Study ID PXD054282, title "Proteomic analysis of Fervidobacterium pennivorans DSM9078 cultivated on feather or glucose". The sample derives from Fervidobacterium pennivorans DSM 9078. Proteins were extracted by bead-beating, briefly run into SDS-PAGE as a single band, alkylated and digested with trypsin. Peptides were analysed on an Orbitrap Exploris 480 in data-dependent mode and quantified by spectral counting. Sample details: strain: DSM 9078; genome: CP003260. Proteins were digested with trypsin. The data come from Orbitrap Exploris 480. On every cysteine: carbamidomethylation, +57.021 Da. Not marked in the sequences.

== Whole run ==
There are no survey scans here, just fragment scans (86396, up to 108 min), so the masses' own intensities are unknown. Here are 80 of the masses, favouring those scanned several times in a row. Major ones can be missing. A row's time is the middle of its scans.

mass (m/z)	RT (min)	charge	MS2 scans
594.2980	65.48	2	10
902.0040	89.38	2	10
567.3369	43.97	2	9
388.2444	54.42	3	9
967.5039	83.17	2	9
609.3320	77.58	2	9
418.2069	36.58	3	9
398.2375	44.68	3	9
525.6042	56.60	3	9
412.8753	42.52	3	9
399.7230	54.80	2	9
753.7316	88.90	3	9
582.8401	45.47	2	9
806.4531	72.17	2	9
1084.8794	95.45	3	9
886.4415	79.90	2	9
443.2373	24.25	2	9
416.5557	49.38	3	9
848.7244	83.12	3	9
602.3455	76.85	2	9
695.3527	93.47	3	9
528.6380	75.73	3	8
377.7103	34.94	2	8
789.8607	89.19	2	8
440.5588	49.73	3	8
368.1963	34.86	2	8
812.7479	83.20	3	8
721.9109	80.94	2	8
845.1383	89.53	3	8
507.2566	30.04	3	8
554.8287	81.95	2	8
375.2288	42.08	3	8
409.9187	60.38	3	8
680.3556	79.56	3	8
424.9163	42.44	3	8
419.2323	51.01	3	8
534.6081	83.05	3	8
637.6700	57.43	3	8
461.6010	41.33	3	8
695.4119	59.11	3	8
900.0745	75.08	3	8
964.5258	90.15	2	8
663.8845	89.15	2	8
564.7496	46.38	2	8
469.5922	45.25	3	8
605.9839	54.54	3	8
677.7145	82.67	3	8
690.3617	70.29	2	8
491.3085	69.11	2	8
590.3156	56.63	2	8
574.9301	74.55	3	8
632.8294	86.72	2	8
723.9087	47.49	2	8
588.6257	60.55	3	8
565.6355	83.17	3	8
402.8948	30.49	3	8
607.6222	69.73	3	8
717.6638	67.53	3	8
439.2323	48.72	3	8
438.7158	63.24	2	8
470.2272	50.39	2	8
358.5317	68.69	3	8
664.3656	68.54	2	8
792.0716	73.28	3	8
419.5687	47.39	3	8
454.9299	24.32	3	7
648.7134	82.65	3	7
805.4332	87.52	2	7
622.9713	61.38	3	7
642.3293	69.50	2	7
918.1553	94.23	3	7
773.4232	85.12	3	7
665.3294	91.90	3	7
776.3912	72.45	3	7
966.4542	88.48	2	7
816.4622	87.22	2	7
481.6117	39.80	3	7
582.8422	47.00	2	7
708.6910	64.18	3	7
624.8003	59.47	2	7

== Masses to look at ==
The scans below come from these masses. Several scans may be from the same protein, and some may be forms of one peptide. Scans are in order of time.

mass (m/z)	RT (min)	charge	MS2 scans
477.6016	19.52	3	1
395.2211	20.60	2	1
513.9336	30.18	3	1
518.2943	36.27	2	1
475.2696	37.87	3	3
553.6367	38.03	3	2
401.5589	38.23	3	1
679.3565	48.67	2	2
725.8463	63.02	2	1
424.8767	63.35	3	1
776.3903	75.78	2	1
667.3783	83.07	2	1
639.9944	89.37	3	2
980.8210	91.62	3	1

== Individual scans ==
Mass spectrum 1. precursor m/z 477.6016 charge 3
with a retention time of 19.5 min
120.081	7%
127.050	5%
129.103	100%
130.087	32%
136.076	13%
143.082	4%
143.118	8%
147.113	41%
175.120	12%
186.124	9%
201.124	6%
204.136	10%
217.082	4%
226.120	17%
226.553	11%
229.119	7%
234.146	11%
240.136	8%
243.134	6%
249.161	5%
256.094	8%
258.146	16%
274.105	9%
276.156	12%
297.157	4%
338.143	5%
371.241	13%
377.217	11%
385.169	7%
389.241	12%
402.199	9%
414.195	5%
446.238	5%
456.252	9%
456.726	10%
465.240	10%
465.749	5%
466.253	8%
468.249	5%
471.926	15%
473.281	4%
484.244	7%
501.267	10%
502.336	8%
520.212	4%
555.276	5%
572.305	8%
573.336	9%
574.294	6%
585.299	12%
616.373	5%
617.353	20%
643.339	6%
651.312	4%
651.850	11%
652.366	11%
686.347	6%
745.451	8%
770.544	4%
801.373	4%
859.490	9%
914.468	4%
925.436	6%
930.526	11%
Peptide call: KGSEVANKDILEK
Conf.: 99%
Protein: Periplasmic component of amino acid ABC-type transporter/signal transduction system (Ferpe_1881, H9UEI7)
Peaks accounted for: {"y1-H2O": 129.103, "y1-NH3": 130.087, "y1": 147.113, "b2": 186.124, "internal-EV-CO": 201.124, "internal-SE": 217.082, "internal-EV": 229.119, "internal-LE": 243.134, "internal-GSE-H2O": 256.094, "y2-H2O": 258.146, "internal-GSE": 274.105, "y2": 276.156, "b4-NH3": 385.169, "y3": 389.241, "b4": 402.199, "b9-NH3 2+": 456.726, "b9 2+": 465.240, "precursor-NH3 3+": 471.926, "b5-NH3": 484.244, "b5": 501.267, "b6-NH3": 555.276, "b6": 572.305, "y5": 617.353, "y12-NH3 2+": 643.339, "y12 2+": 651.850, "b7": 686.347, "y6": 745.451, "y7": 859.490, "y8": 930.526}

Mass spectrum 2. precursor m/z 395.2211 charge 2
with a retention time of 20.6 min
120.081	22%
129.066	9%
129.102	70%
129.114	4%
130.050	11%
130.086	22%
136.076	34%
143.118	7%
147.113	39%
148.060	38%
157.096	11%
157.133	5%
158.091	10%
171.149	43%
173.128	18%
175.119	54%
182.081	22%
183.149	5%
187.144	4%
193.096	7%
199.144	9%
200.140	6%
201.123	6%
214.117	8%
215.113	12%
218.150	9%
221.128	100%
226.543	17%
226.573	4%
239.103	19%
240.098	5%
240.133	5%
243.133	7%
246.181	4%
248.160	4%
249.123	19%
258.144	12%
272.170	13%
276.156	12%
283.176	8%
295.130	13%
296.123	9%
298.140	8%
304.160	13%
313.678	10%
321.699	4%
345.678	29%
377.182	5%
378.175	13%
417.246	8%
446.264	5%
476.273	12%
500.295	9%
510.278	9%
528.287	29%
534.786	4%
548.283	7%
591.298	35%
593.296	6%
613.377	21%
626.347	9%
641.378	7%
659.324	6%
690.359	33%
Peptide call: VVDSLEK
Conf.: 98%
Protein: Periplasmic component of amino acid ABC-type transporter/signal transduction system (Ferpe_1881, H9UEI7)
Peaks accounted for: {"y1-H2O": 129.102, "y1-NH3": 130.086, "y1": 147.113, "a2": 171.149, "b2": 199.144, "y2-H2O": 258.144, "y2": 276.156, "y4": 476.273, "y5": 591.298, "y6": 690.359}

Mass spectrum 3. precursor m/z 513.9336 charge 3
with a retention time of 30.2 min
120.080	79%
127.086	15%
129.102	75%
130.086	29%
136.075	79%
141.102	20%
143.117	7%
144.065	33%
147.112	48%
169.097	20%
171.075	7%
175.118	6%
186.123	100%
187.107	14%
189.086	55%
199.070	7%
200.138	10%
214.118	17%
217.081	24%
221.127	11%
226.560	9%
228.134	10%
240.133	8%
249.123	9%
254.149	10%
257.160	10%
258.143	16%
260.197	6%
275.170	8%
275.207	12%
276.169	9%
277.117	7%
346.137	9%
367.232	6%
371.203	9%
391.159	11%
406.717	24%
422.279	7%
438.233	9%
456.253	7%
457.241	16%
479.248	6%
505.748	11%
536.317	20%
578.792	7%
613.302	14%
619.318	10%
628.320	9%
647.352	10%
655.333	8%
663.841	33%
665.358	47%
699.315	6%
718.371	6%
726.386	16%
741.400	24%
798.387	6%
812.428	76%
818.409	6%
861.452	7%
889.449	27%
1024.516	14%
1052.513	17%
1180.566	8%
Peptide call: NVAVNRGDIYYQK
Conf.: 99%
Protein: Periplasmic component of amino acid ABC-type transporter/signal transduction system (Ferpe_1881, H9UEI7)
Peaks accounted for: {"y1-H2O": 129.102, "y1-NH3": 130.086, "imm Y": 136.075, "y1": 147.112, "a2": 186.123, "b2": 214.118, "a3": 257.160, "y2-NH3": 258.143, "y2": 275.170, "y3": 438.233, "y9 2+": 578.792, "y10-H2O 2+": 619.318, "y10 2+": 628.320, "y11-NH3 2+": 655.333, "y11 2+": 663.841, "y8-H2O": 1024.516}

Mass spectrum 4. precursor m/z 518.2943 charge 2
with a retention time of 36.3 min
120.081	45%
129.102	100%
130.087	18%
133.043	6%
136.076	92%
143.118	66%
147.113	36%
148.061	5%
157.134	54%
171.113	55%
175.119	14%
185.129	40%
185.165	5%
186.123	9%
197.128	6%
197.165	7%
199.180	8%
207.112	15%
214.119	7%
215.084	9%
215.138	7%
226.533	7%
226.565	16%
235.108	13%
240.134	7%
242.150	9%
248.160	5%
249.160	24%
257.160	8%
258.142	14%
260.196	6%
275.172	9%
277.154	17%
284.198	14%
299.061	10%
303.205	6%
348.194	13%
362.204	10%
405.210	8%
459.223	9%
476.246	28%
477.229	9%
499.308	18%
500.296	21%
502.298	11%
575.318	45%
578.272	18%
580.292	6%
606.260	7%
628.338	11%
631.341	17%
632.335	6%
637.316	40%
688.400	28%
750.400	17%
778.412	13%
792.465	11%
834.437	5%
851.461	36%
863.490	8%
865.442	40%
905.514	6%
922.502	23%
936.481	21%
Peptide call: IAYLVNNTK
Conf.: 99%
Protein: Periplasmic component of amino acid ABC-type transporter/signal transduction system (Ferpe_1881, H9UEI7)
Peaks accounted for: {"y1-H2O": 129.102, "y1-NH3": 130.087, "imm Y": 136.076, "y1": 147.113, "a2": 157.134, "b2": 185.129, "y2": 248.160, "b3": 348.194, "y3": 362.204, "y4-NH3": 459.223, "y4": 476.246, "y5": 575.318, "y6": 688.400, "y7-NH3": 834.437, "y7": 851.461, "y8": 922.502}
Probable second peptide in the scan: VASFENQLK, charge 2, m/z 518.28; its peaks: b2 171.113, y2 260.196, y4 502.298, y5 631.341, y6 778.412, y7 865.442, y8 936.481

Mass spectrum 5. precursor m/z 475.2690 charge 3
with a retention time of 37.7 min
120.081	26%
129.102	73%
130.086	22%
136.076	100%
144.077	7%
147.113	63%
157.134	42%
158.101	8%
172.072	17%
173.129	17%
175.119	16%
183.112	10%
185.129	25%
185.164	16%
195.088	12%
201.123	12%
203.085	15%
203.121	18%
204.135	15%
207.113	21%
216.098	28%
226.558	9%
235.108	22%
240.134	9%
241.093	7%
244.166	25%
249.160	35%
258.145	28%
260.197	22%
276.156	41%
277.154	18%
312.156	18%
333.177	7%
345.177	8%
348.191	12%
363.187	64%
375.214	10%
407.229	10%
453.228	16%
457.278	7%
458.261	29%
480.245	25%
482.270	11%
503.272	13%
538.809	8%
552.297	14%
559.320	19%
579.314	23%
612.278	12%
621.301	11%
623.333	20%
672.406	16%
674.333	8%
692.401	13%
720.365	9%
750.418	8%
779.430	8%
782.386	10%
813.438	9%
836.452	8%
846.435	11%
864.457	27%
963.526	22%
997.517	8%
Relative to scan 4, the neutral mass is about 388.21 Da heavier. Recurring here: scan 4's b2, b3 and y1. Shifted by that mass: scan 4's y3 to 750.418 (y6 here), y4 to 864.457 (y7 here), y5 to 963.526 (y8 here).
Peptide call: IAYLVNNTKYPK
Conf.: 99%
Protein: Periplasmic component of amino acid ABC-type transporter/signal transduction system (Ferpe_1881, H9UEI7)
Peaks accounted for: {"y1-H2O": 129.102, "y1-NH3": 130.086, "imm Y": 136.076, "y1": 147.113, "a2": 157.134, "b2": 185.129, "y2": 244.166, "b3": 348.191, "y3": 407.229, "y8 2+": 482.270, "y9 2+": 538.809, "y6": 750.418, "y7": 864.457, "y8": 963.526}
Probable second peptide in the scan: NGSLVFEGK, charge 2, m/z 475.75; its peaks: b2 172.072, y2 204.135, y3 333.177, y4 480.245, y5 579.314, y6 692.401, y7 779.430, y8 836.452

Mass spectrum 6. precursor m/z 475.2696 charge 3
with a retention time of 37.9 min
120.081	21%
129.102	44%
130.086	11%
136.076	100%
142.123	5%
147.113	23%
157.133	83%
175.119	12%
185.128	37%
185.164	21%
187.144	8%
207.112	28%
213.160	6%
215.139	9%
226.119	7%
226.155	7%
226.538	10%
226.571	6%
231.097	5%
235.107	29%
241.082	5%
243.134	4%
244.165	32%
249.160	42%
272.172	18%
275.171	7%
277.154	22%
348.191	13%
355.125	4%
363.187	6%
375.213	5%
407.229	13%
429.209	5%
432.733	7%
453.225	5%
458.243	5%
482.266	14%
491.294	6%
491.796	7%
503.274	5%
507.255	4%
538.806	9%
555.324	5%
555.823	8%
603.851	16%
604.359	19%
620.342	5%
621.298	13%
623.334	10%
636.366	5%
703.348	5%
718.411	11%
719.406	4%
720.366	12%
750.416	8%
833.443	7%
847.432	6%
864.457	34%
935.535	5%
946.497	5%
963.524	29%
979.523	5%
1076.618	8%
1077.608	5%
The same precursor as scan 5 and at about the same time. The peaks in common include scan 5's y1, y2, y3, y6, y7, y8, y8 2+ and y9 2+.
Peptide call: IAYLVNNTKYPK
Conf.: 99%
Protein: Periplasmic component of amino acid ABC-type transporter/signal transduction system (Ferpe_1881, H9UEI7)
Peaks accounted for: {"y1-H2O": 129.102, "y1-NH3": 130.086, "imm Y": 136.076, "y1": 147.113, "a2": 157.133, "b2": 185.128, "internal-LV-CO": 185.164, "internal-AY-CO": 207.112, "internal-LV": 213.160, "y2-H2O": 226.155, "internal-AY": 235.107, "y2": 244.165, "internal-YL-CO": 249.160, "internal-YL": 277.154, "b3": 348.191, "y3": 407.229, "internal-VNNT": 429.209, "y7 2+": 432.733, "y8 2+": 482.266, "internal-NTKY": 507.255, "y9 2+": 538.806, "y10 2+": 620.342, "y5": 636.366, "y6": 750.416, "y7-NH3": 847.432, "y7": 864.457, "y8-NH3": 946.497, "y8": 963.524, "y9": 1076.618}
Probable second peptide in the scan: RAFQNGQAVFMR, charge 3, m/z 475.58; its peaks: y1 175.119, b3 375.213, y3 453.225, b4 503.274, y5 623.334

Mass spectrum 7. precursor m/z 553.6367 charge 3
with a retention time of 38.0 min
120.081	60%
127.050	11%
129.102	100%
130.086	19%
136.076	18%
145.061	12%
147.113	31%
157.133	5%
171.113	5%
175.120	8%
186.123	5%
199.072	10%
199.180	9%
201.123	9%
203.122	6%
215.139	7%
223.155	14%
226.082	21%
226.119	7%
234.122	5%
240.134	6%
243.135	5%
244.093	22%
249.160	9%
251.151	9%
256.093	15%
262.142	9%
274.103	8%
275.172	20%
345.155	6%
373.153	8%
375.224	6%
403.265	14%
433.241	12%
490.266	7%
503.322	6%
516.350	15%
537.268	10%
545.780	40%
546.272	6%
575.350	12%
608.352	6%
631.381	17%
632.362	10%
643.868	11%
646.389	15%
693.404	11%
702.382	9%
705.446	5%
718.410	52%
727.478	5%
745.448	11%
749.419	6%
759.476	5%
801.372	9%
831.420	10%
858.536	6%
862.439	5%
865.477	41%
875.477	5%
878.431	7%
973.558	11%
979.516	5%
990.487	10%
Peptide call: GSEVANKDILEKIDK
Conf.: 99%
Protein: Periplasmic component of amino acid ABC-type transporter/signal transduction system (Ferpe_1881, H9UEI7)
Peaks accounted for: {"b2-H2O": 127.050, "y1-H2O": 129.102, "y1-NH3": 130.086, "b2": 145.061, "y1": 147.113, "b3-H2O": 256.093, "y2": 262.142, "b3": 274.103, "y3": 375.224, "y4": 503.322, "y10 2+": 608.352, "y5": 632.362, "y11 2+": 643.868, "y12 2+": 693.404, "y6": 745.448, "y13-NH3 2+": 749.419, "b8": 801.372, "y7": 858.536, "y8": 973.558}

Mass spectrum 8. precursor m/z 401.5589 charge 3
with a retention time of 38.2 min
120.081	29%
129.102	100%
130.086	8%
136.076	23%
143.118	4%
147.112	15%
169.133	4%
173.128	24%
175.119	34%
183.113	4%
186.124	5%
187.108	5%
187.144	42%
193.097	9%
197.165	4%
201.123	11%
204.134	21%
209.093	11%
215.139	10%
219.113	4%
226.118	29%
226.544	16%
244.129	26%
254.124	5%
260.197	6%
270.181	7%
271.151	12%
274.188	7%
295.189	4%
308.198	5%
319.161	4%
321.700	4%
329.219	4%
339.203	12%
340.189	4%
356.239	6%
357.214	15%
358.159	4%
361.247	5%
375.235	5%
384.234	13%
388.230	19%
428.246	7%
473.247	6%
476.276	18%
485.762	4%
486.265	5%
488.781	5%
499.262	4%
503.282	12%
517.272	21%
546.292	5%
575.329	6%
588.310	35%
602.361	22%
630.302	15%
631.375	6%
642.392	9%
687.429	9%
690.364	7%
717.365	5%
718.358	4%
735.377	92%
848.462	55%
Peptide call: TLEDIKAIDGK
Conf.: 90%
Protein: Periplasmic component of amino acid ABC-type transporter/signal transduction system (Ferpe_1881, H9UEI7)
Peaks accounted for: {"y1-H2O": 129.102, "y1-NH3": 130.086, "y1": 147.112, "y2-H2O": 186.124, "y2-NH3": 187.108, "a2": 187.144, "y2": 204.134, "b2": 215.139, "y3": 319.161, "y9-H2O 2+": 485.762, "y9-H2O 2+ isotope": 486.265, "y5": 503.282, "y6": 631.375}

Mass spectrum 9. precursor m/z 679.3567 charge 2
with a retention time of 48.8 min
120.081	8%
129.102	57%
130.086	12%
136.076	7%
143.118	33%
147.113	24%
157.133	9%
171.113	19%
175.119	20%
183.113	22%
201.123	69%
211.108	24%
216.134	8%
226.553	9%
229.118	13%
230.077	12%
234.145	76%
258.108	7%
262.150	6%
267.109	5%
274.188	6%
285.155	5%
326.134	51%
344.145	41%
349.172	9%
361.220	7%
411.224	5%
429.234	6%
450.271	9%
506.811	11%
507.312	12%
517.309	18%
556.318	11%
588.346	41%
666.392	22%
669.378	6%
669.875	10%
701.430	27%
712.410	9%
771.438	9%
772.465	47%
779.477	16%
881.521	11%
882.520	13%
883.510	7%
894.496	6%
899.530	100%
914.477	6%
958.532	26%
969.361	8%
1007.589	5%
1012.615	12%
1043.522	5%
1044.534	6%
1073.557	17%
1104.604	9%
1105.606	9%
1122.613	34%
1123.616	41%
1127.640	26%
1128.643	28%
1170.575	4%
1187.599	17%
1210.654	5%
Peptide call: AVNDGEAIAGVVSR
Conf.: 99%
Protein: Periplasmic component of amino acid ABC-type transporter/signal transduction system (Ferpe_1881, H9UEI7)
Peaks accounted for: {"a2": 143.118, "b2": 171.113, "y1": 175.119, "internal-GEA": 258.108, "y2": 262.150, "b3": 285.155, "y3": 361.220, "y5": 517.309, "y6": 588.346, "y7": 701.430, "y8": 772.465, "y10": 958.532, "y11": 1073.557, "y12-NH3": 1170.575, "y12": 1187.599}

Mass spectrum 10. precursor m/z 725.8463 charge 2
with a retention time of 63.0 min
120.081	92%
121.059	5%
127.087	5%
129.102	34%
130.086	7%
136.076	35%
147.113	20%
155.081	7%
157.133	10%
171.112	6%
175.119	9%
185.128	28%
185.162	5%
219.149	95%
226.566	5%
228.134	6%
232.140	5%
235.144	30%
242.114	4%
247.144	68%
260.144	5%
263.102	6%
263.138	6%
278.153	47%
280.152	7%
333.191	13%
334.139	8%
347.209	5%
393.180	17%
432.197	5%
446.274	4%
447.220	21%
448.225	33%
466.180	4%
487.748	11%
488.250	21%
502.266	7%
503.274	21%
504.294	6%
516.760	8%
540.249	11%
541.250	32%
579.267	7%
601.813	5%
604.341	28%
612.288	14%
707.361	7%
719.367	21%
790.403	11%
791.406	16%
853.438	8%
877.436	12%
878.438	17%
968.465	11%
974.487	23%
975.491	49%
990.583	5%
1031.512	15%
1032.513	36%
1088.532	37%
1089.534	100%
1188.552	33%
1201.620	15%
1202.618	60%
Peptide call: YVGYDSYESVIR
Conf.: 60%
Also possible: another sequence or form (confidence 40%)
Protein: Periplasmic component of amino acid ABC-type transporter/signal transduction system (Ferpe_1881, H9UEI7), if the peptide is right
Peaks accounted for: {"imm Y": 136.076, "y1": 175.119, "a2": 235.144, "b2": 263.138, "y7": 853.438, "y8": 968.465, "y10": 1188.552}

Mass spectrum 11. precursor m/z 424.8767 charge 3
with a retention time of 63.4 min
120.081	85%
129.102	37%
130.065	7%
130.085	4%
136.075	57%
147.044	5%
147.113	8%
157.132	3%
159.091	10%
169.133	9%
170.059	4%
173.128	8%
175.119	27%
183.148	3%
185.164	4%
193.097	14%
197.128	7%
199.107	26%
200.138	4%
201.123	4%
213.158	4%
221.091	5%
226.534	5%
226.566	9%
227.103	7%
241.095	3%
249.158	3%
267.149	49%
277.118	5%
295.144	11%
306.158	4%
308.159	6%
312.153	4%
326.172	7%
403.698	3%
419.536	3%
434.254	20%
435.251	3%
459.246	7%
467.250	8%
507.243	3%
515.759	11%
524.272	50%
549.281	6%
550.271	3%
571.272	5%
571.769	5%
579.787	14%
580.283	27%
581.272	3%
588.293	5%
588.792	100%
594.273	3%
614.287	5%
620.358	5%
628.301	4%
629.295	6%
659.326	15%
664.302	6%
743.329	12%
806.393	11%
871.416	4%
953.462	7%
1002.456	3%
Peptide call: YGVFFAEHFR
Conf.: 99%
Protein: Periplasmic component of amino acid ABC-type transporter/signal transduction system (Ferpe_1881, H9UEI7)
Peaks accounted for: {"imm F": 120.081, "imm Y": 136.075, "y1": 175.119, "a2": 193.097, "b2": 221.091, "y6 2+": 403.698, "y3": 459.246, "y4": 588.293, "y5": 659.326, "y6": 806.393, "y7": 953.462}

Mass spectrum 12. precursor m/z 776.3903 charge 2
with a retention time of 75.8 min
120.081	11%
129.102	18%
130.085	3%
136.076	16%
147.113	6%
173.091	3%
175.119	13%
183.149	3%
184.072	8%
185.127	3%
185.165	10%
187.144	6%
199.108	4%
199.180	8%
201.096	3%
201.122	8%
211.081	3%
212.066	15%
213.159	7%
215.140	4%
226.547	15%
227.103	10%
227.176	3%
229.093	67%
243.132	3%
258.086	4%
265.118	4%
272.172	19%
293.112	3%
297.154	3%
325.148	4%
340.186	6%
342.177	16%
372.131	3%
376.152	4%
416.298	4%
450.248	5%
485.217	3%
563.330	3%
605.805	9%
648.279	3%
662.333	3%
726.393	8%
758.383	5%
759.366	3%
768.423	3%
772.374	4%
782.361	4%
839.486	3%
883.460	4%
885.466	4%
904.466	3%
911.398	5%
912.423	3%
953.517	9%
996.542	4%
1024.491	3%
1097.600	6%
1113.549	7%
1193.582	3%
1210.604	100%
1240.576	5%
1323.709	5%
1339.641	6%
Peptide call: NNIPCNLYIGFAR
Conf.: 99%
Protein: Periplasmic component of amino acid ABC-type transporter/signal transduction system (Ferpe_1881, H9UEI7)
Peaks accounted for: {"imm F": 120.081, "imm Y": 136.076, "y1": 175.119, "a2": 201.096, "b2-H2O": 211.081, "b2-NH3": 212.066, "b2": 229.093, "b3-NH3": 325.148, "b3": 342.177, "internal-PCN": 372.131, "y4": 450.248, "internal-NIPC": 485.217, "y5": 563.330, "y10 2+": 605.805, "internal-PCNLY": 648.279, "y6": 726.393, "y8": 953.517, "y9": 1113.549, "y10-NH3": 1193.582, "y10": 1210.604}

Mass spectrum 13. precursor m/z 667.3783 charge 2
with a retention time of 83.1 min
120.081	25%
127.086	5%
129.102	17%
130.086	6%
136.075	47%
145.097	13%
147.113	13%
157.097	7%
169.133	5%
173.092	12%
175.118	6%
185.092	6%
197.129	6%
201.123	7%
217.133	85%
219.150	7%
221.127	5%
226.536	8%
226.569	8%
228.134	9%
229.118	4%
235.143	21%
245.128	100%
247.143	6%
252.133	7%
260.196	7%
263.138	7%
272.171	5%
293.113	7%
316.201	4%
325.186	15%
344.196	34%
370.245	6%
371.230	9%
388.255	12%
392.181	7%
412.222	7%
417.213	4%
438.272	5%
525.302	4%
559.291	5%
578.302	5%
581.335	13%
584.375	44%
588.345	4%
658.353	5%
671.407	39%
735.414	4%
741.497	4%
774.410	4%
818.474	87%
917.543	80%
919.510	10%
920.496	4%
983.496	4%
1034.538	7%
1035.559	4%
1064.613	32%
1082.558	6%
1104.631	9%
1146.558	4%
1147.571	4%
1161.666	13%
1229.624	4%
Peptide call: ATPFVFSPVQLK
Conf.: 99%
Protein: Periplasmic component of amino acid ABC-type transporter/signal transduction system (Ferpe_1881, H9UEI7)
Peaks accounted for: {"imm F": 120.081, "y1-H2O": 129.102, "y1-NH3": 130.086, "a2": 145.097, "y1": 147.113, "internal-SP-CO": 157.097, "internal-PV-CO": 169.133, "b2": 173.092, "internal-SP": 185.092, "internal-PV": 197.129, "internal-PF-CO": 217.133, "internal-FV-CO": 219.150, "internal-VQ": 228.134, "internal-PF": 245.128, "internal-FV": 247.143, "b3-H2O": 252.133, "y2": 260.196, "internal-PVQ": 325.186, "internal-PFV": 344.196, "y3-H2O": 370.245, "y3-NH3": 371.230, "y3": 388.255, "internal-SPVQ": 412.222, "b4": 417.213, "internal-PVQL": 438.272, "y10 2+": 581.335, "y5": 584.375, "y6": 671.407, "y7": 818.474, "y8": 917.543, "y9": 1064.613, "y10": 1161.666}
Probable second peptide in the scan: VYEVLTFYTM[Oxidation]FSTKPR, charge 3, m/z 666.67; its peaks: y1 175.118, b2 263.138, y2 272.171, b3 392.181, y5 588.345, y6 735.414, y8 983.496, y9 1146.558

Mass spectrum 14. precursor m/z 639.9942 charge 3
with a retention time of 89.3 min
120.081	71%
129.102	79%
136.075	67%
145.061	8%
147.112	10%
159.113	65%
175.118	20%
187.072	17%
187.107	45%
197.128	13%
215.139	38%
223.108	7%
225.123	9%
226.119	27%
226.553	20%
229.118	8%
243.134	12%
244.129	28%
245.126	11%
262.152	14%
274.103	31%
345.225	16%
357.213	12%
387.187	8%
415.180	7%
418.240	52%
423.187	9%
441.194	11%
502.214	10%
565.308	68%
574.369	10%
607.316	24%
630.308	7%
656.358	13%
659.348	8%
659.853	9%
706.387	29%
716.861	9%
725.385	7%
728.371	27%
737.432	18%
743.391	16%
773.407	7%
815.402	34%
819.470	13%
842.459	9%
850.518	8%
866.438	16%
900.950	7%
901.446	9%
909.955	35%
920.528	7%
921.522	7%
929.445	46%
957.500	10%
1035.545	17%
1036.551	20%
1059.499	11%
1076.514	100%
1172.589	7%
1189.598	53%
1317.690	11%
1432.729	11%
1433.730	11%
Peptide call: VSGELDKIFNSYFGVSR
Conf.: 99%
Protein: Periplasmic component of amino acid ABC-type transporter/signal transduction system (Ferpe_1881, H9UEI7)
Peaks accounted for: {"imm F": 120.081, "imm Y": 136.075, "internal-SG": 145.061, "a2": 159.113, "y1": 175.118, "internal-GE": 187.072, "b2": 187.107, "b3-H2O": 226.119, "internal-LD": 229.118, "b3": 244.129, "y2-NH3": 245.126, "y2": 262.152, "internal-SGE": 274.103, "internal-LDK": 357.213, "internal-SGEL": 387.187, "internal-GELD": 415.180, "y4": 418.240, "y5": 565.308, "y11 2+": 659.348, "y11 2+ isotope": 659.853, "y12 2+": 716.861, "y6": 728.371, "y13 2+": 773.407, "y7": 815.402, "b8": 842.459, "y15 2+": 866.438, "y16-H2O 2+": 900.950, "y16-NH3 2+": 901.446, "y16 2+": 909.955, "y8": 929.445, "y9": 1076.514, "b11-H2O": 1172.589, "y10": 1189.598, "y11": 1317.690, "y12": 1432.729, "y12 isotope": 1433.730}
Probable second peptide in the scan: EIDTLVFDLGR, charge 2, m/z 639.34; its peaks: b2 243.134, y3 345.225, y5 607.316, y6 706.387, y7 819.470, y9 1035.545

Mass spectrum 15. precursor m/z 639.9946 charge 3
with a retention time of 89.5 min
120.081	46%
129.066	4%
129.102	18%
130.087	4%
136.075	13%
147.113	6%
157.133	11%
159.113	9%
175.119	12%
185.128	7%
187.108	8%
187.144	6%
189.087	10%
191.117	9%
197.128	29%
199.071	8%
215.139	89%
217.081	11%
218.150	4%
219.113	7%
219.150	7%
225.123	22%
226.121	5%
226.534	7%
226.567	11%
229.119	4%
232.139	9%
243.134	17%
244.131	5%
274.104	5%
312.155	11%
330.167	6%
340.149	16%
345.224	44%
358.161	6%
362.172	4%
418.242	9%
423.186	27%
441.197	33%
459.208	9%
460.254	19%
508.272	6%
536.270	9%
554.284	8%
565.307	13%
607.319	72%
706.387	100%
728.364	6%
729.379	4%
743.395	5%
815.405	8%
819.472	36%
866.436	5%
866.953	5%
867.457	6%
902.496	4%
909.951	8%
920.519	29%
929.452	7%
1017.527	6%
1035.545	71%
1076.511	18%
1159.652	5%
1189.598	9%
Same precursor as scan 14 and at about the same time. Shared peaks include scan 14's y5, y6, y7, y8, y9, y10, y15 2+ and y16 2+.
Peptide call: VSGELDKIFNSYFGVSR
Conf.: 99%
Protein: Periplasmic component of amino acid ABC-type transporter/signal transduction system (Ferpe_1881, H9UEI7)
Peaks accounted for: {"imm F": 120.081, "imm Y": 136.075, "a2": 159.113, "y1": 175.119, "b2": 187.108, "b3-H2O": 226.121, "b3": 244.131, "y4": 418.242, "y5": 565.307, "y6": 728.364, "b7": 729.379, "y7": 815.405, "y15 2+": 866.436, "y16 2+": 909.951, "y8": 929.452, "y9": 1076.511, "y10": 1189.598}
Probable second peptide in the scan: EIDTLVFDLGR, charge 2, m/z 639.34; its peaks: y2 232.139, b2 243.134, y3 345.224, b3 358.161, b4 459.208, y4 460.254, y5 607.319, y6 706.387, y7 819.472, y8 920.519, y9 1035.545

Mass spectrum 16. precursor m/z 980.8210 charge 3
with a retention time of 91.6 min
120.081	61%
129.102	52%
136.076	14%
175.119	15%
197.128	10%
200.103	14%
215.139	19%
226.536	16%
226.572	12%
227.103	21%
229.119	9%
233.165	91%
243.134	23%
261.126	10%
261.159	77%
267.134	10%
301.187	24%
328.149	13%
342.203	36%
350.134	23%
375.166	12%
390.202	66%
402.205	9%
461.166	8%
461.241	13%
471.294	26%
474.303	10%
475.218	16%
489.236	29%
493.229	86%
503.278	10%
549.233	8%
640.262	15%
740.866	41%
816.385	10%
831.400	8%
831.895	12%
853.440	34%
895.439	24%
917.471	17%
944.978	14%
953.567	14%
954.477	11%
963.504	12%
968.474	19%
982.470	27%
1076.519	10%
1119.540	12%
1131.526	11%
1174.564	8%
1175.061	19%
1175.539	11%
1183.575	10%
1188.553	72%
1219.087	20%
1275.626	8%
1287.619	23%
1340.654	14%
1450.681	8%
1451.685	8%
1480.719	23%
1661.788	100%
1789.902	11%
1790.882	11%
Peptide call: FLEIAQSFDVKPNYVGYDSYESVIR picked at isotope +1
Conf.: 99%
Protein: Periplasmic component of amino acid ABC-type transporter/signal transduction system (Ferpe_1881, H9UEI7)
Peaks accounted for: {"imm F": 120.081, "imm Y": 136.076, "y1": 175.119, "internal-AQ": 200.103, "internal-LE-CO": 215.139, "a2": 233.165, "internal-LE": 243.134, "b2": 261.159, "internal-SFD": 350.134, "internal-PNY": 375.166, "b3": 390.202, "y4": 474.303, "b4": 503.278, "y14 2+": 831.400, "y14 2+ isotope": 831.895, "y7": 853.440, "y15 2+": 895.439, "y16 2+": 944.978, "y8": 968.474, "y19 2+": 1119.540, "y9": 1131.526, "y20-H2O 2+": 1174.564, "y20-NH3 2+": 1175.061, "y20 2+": 1183.575, "y10": 1188.553, "y21 2+": 1219.087, "y22 2+": 1275.626, "y11": 1287.619, "y12": 1450.681, "y12 isotope": 1451.685, "y14": 1661.788, "y15": 1789.902}

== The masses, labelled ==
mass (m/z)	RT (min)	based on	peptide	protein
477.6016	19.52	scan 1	KGSEVANKDILEK	Periplasmic component of amino acid ABC-type transporter/signal transduction system (H9UEI7)
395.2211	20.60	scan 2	VVDSLEK	Periplasmic component of amino acid ABC-type transporter/signal transduction system (H9UEI7)
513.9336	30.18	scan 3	NVAVNRGDIYYQK	Periplasmic component of amino acid ABC-type transporter/signal transduction system (H9UEI7)
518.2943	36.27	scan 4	IAYLVNNTK	Periplasmic component of amino acid ABC-type transporter/signal transduction system (H9UEI7)
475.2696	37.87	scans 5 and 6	IAYLVNNTKYPK	Periplasmic component of amino acid ABC-type transporter/signal transduction system (H9UEI7)
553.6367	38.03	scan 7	GSEVANKDILEKIDK	Periplasmic component of amino acid ABC-type transporter/signal transduction system (H9UEI7)
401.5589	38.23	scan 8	TLEDIKAIDGK	Periplasmic component of amino acid ABC-type transporter/signal transduction system (H9UEI7)
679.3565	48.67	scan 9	AVNDGEAIAGVVSR	Periplasmic component of amino acid ABC-type transporter/signal transduction system (H9UEI7)
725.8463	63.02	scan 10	YVGYDSYESVIR (uncertain)	Periplasmic component of amino acid ABC-type transporter/signal transduction system (H9UEI7), if the peptide is right
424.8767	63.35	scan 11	YGVFFAEHFR	Periplasmic component of amino acid ABC-type transporter/signal transduction system (H9UEI7)
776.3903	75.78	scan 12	NNIPCNLYIGFAR	Periplasmic component of amino acid ABC-type transporter/signal transduction system (H9UEI7)
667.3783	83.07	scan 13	ATPFVFSPVQLK	Periplasmic component of amino acid ABC-type transporter/signal transduction system (H9UEI7)
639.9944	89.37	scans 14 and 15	VSGELDKIFNSYFGVSR	Periplasmic component of amino acid ABC-type transporter/signal transduction system (H9UEI7)
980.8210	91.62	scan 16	FLEIAQSFDVKPNYVGYDSYESVIR picked at isotope +1	Periplasmic component of amino acid ABC-type transporter/signal transduction system (H9UEI7)

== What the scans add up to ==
- Scans 1, 2, 3, 4, 5, 6, 7, 8, 9, 11, 12, 13, 14, 15 and 16: 13 peptides of Periplasmic component of amino acid ABC-type transporter/signal transduction system (Ferpe_1881, H9UEI7). These scans cover residues 113-187, 190-201, 206-221, 228-244, 376-385 and 388-407 of its 440 residues. Scan 10 may belong here too.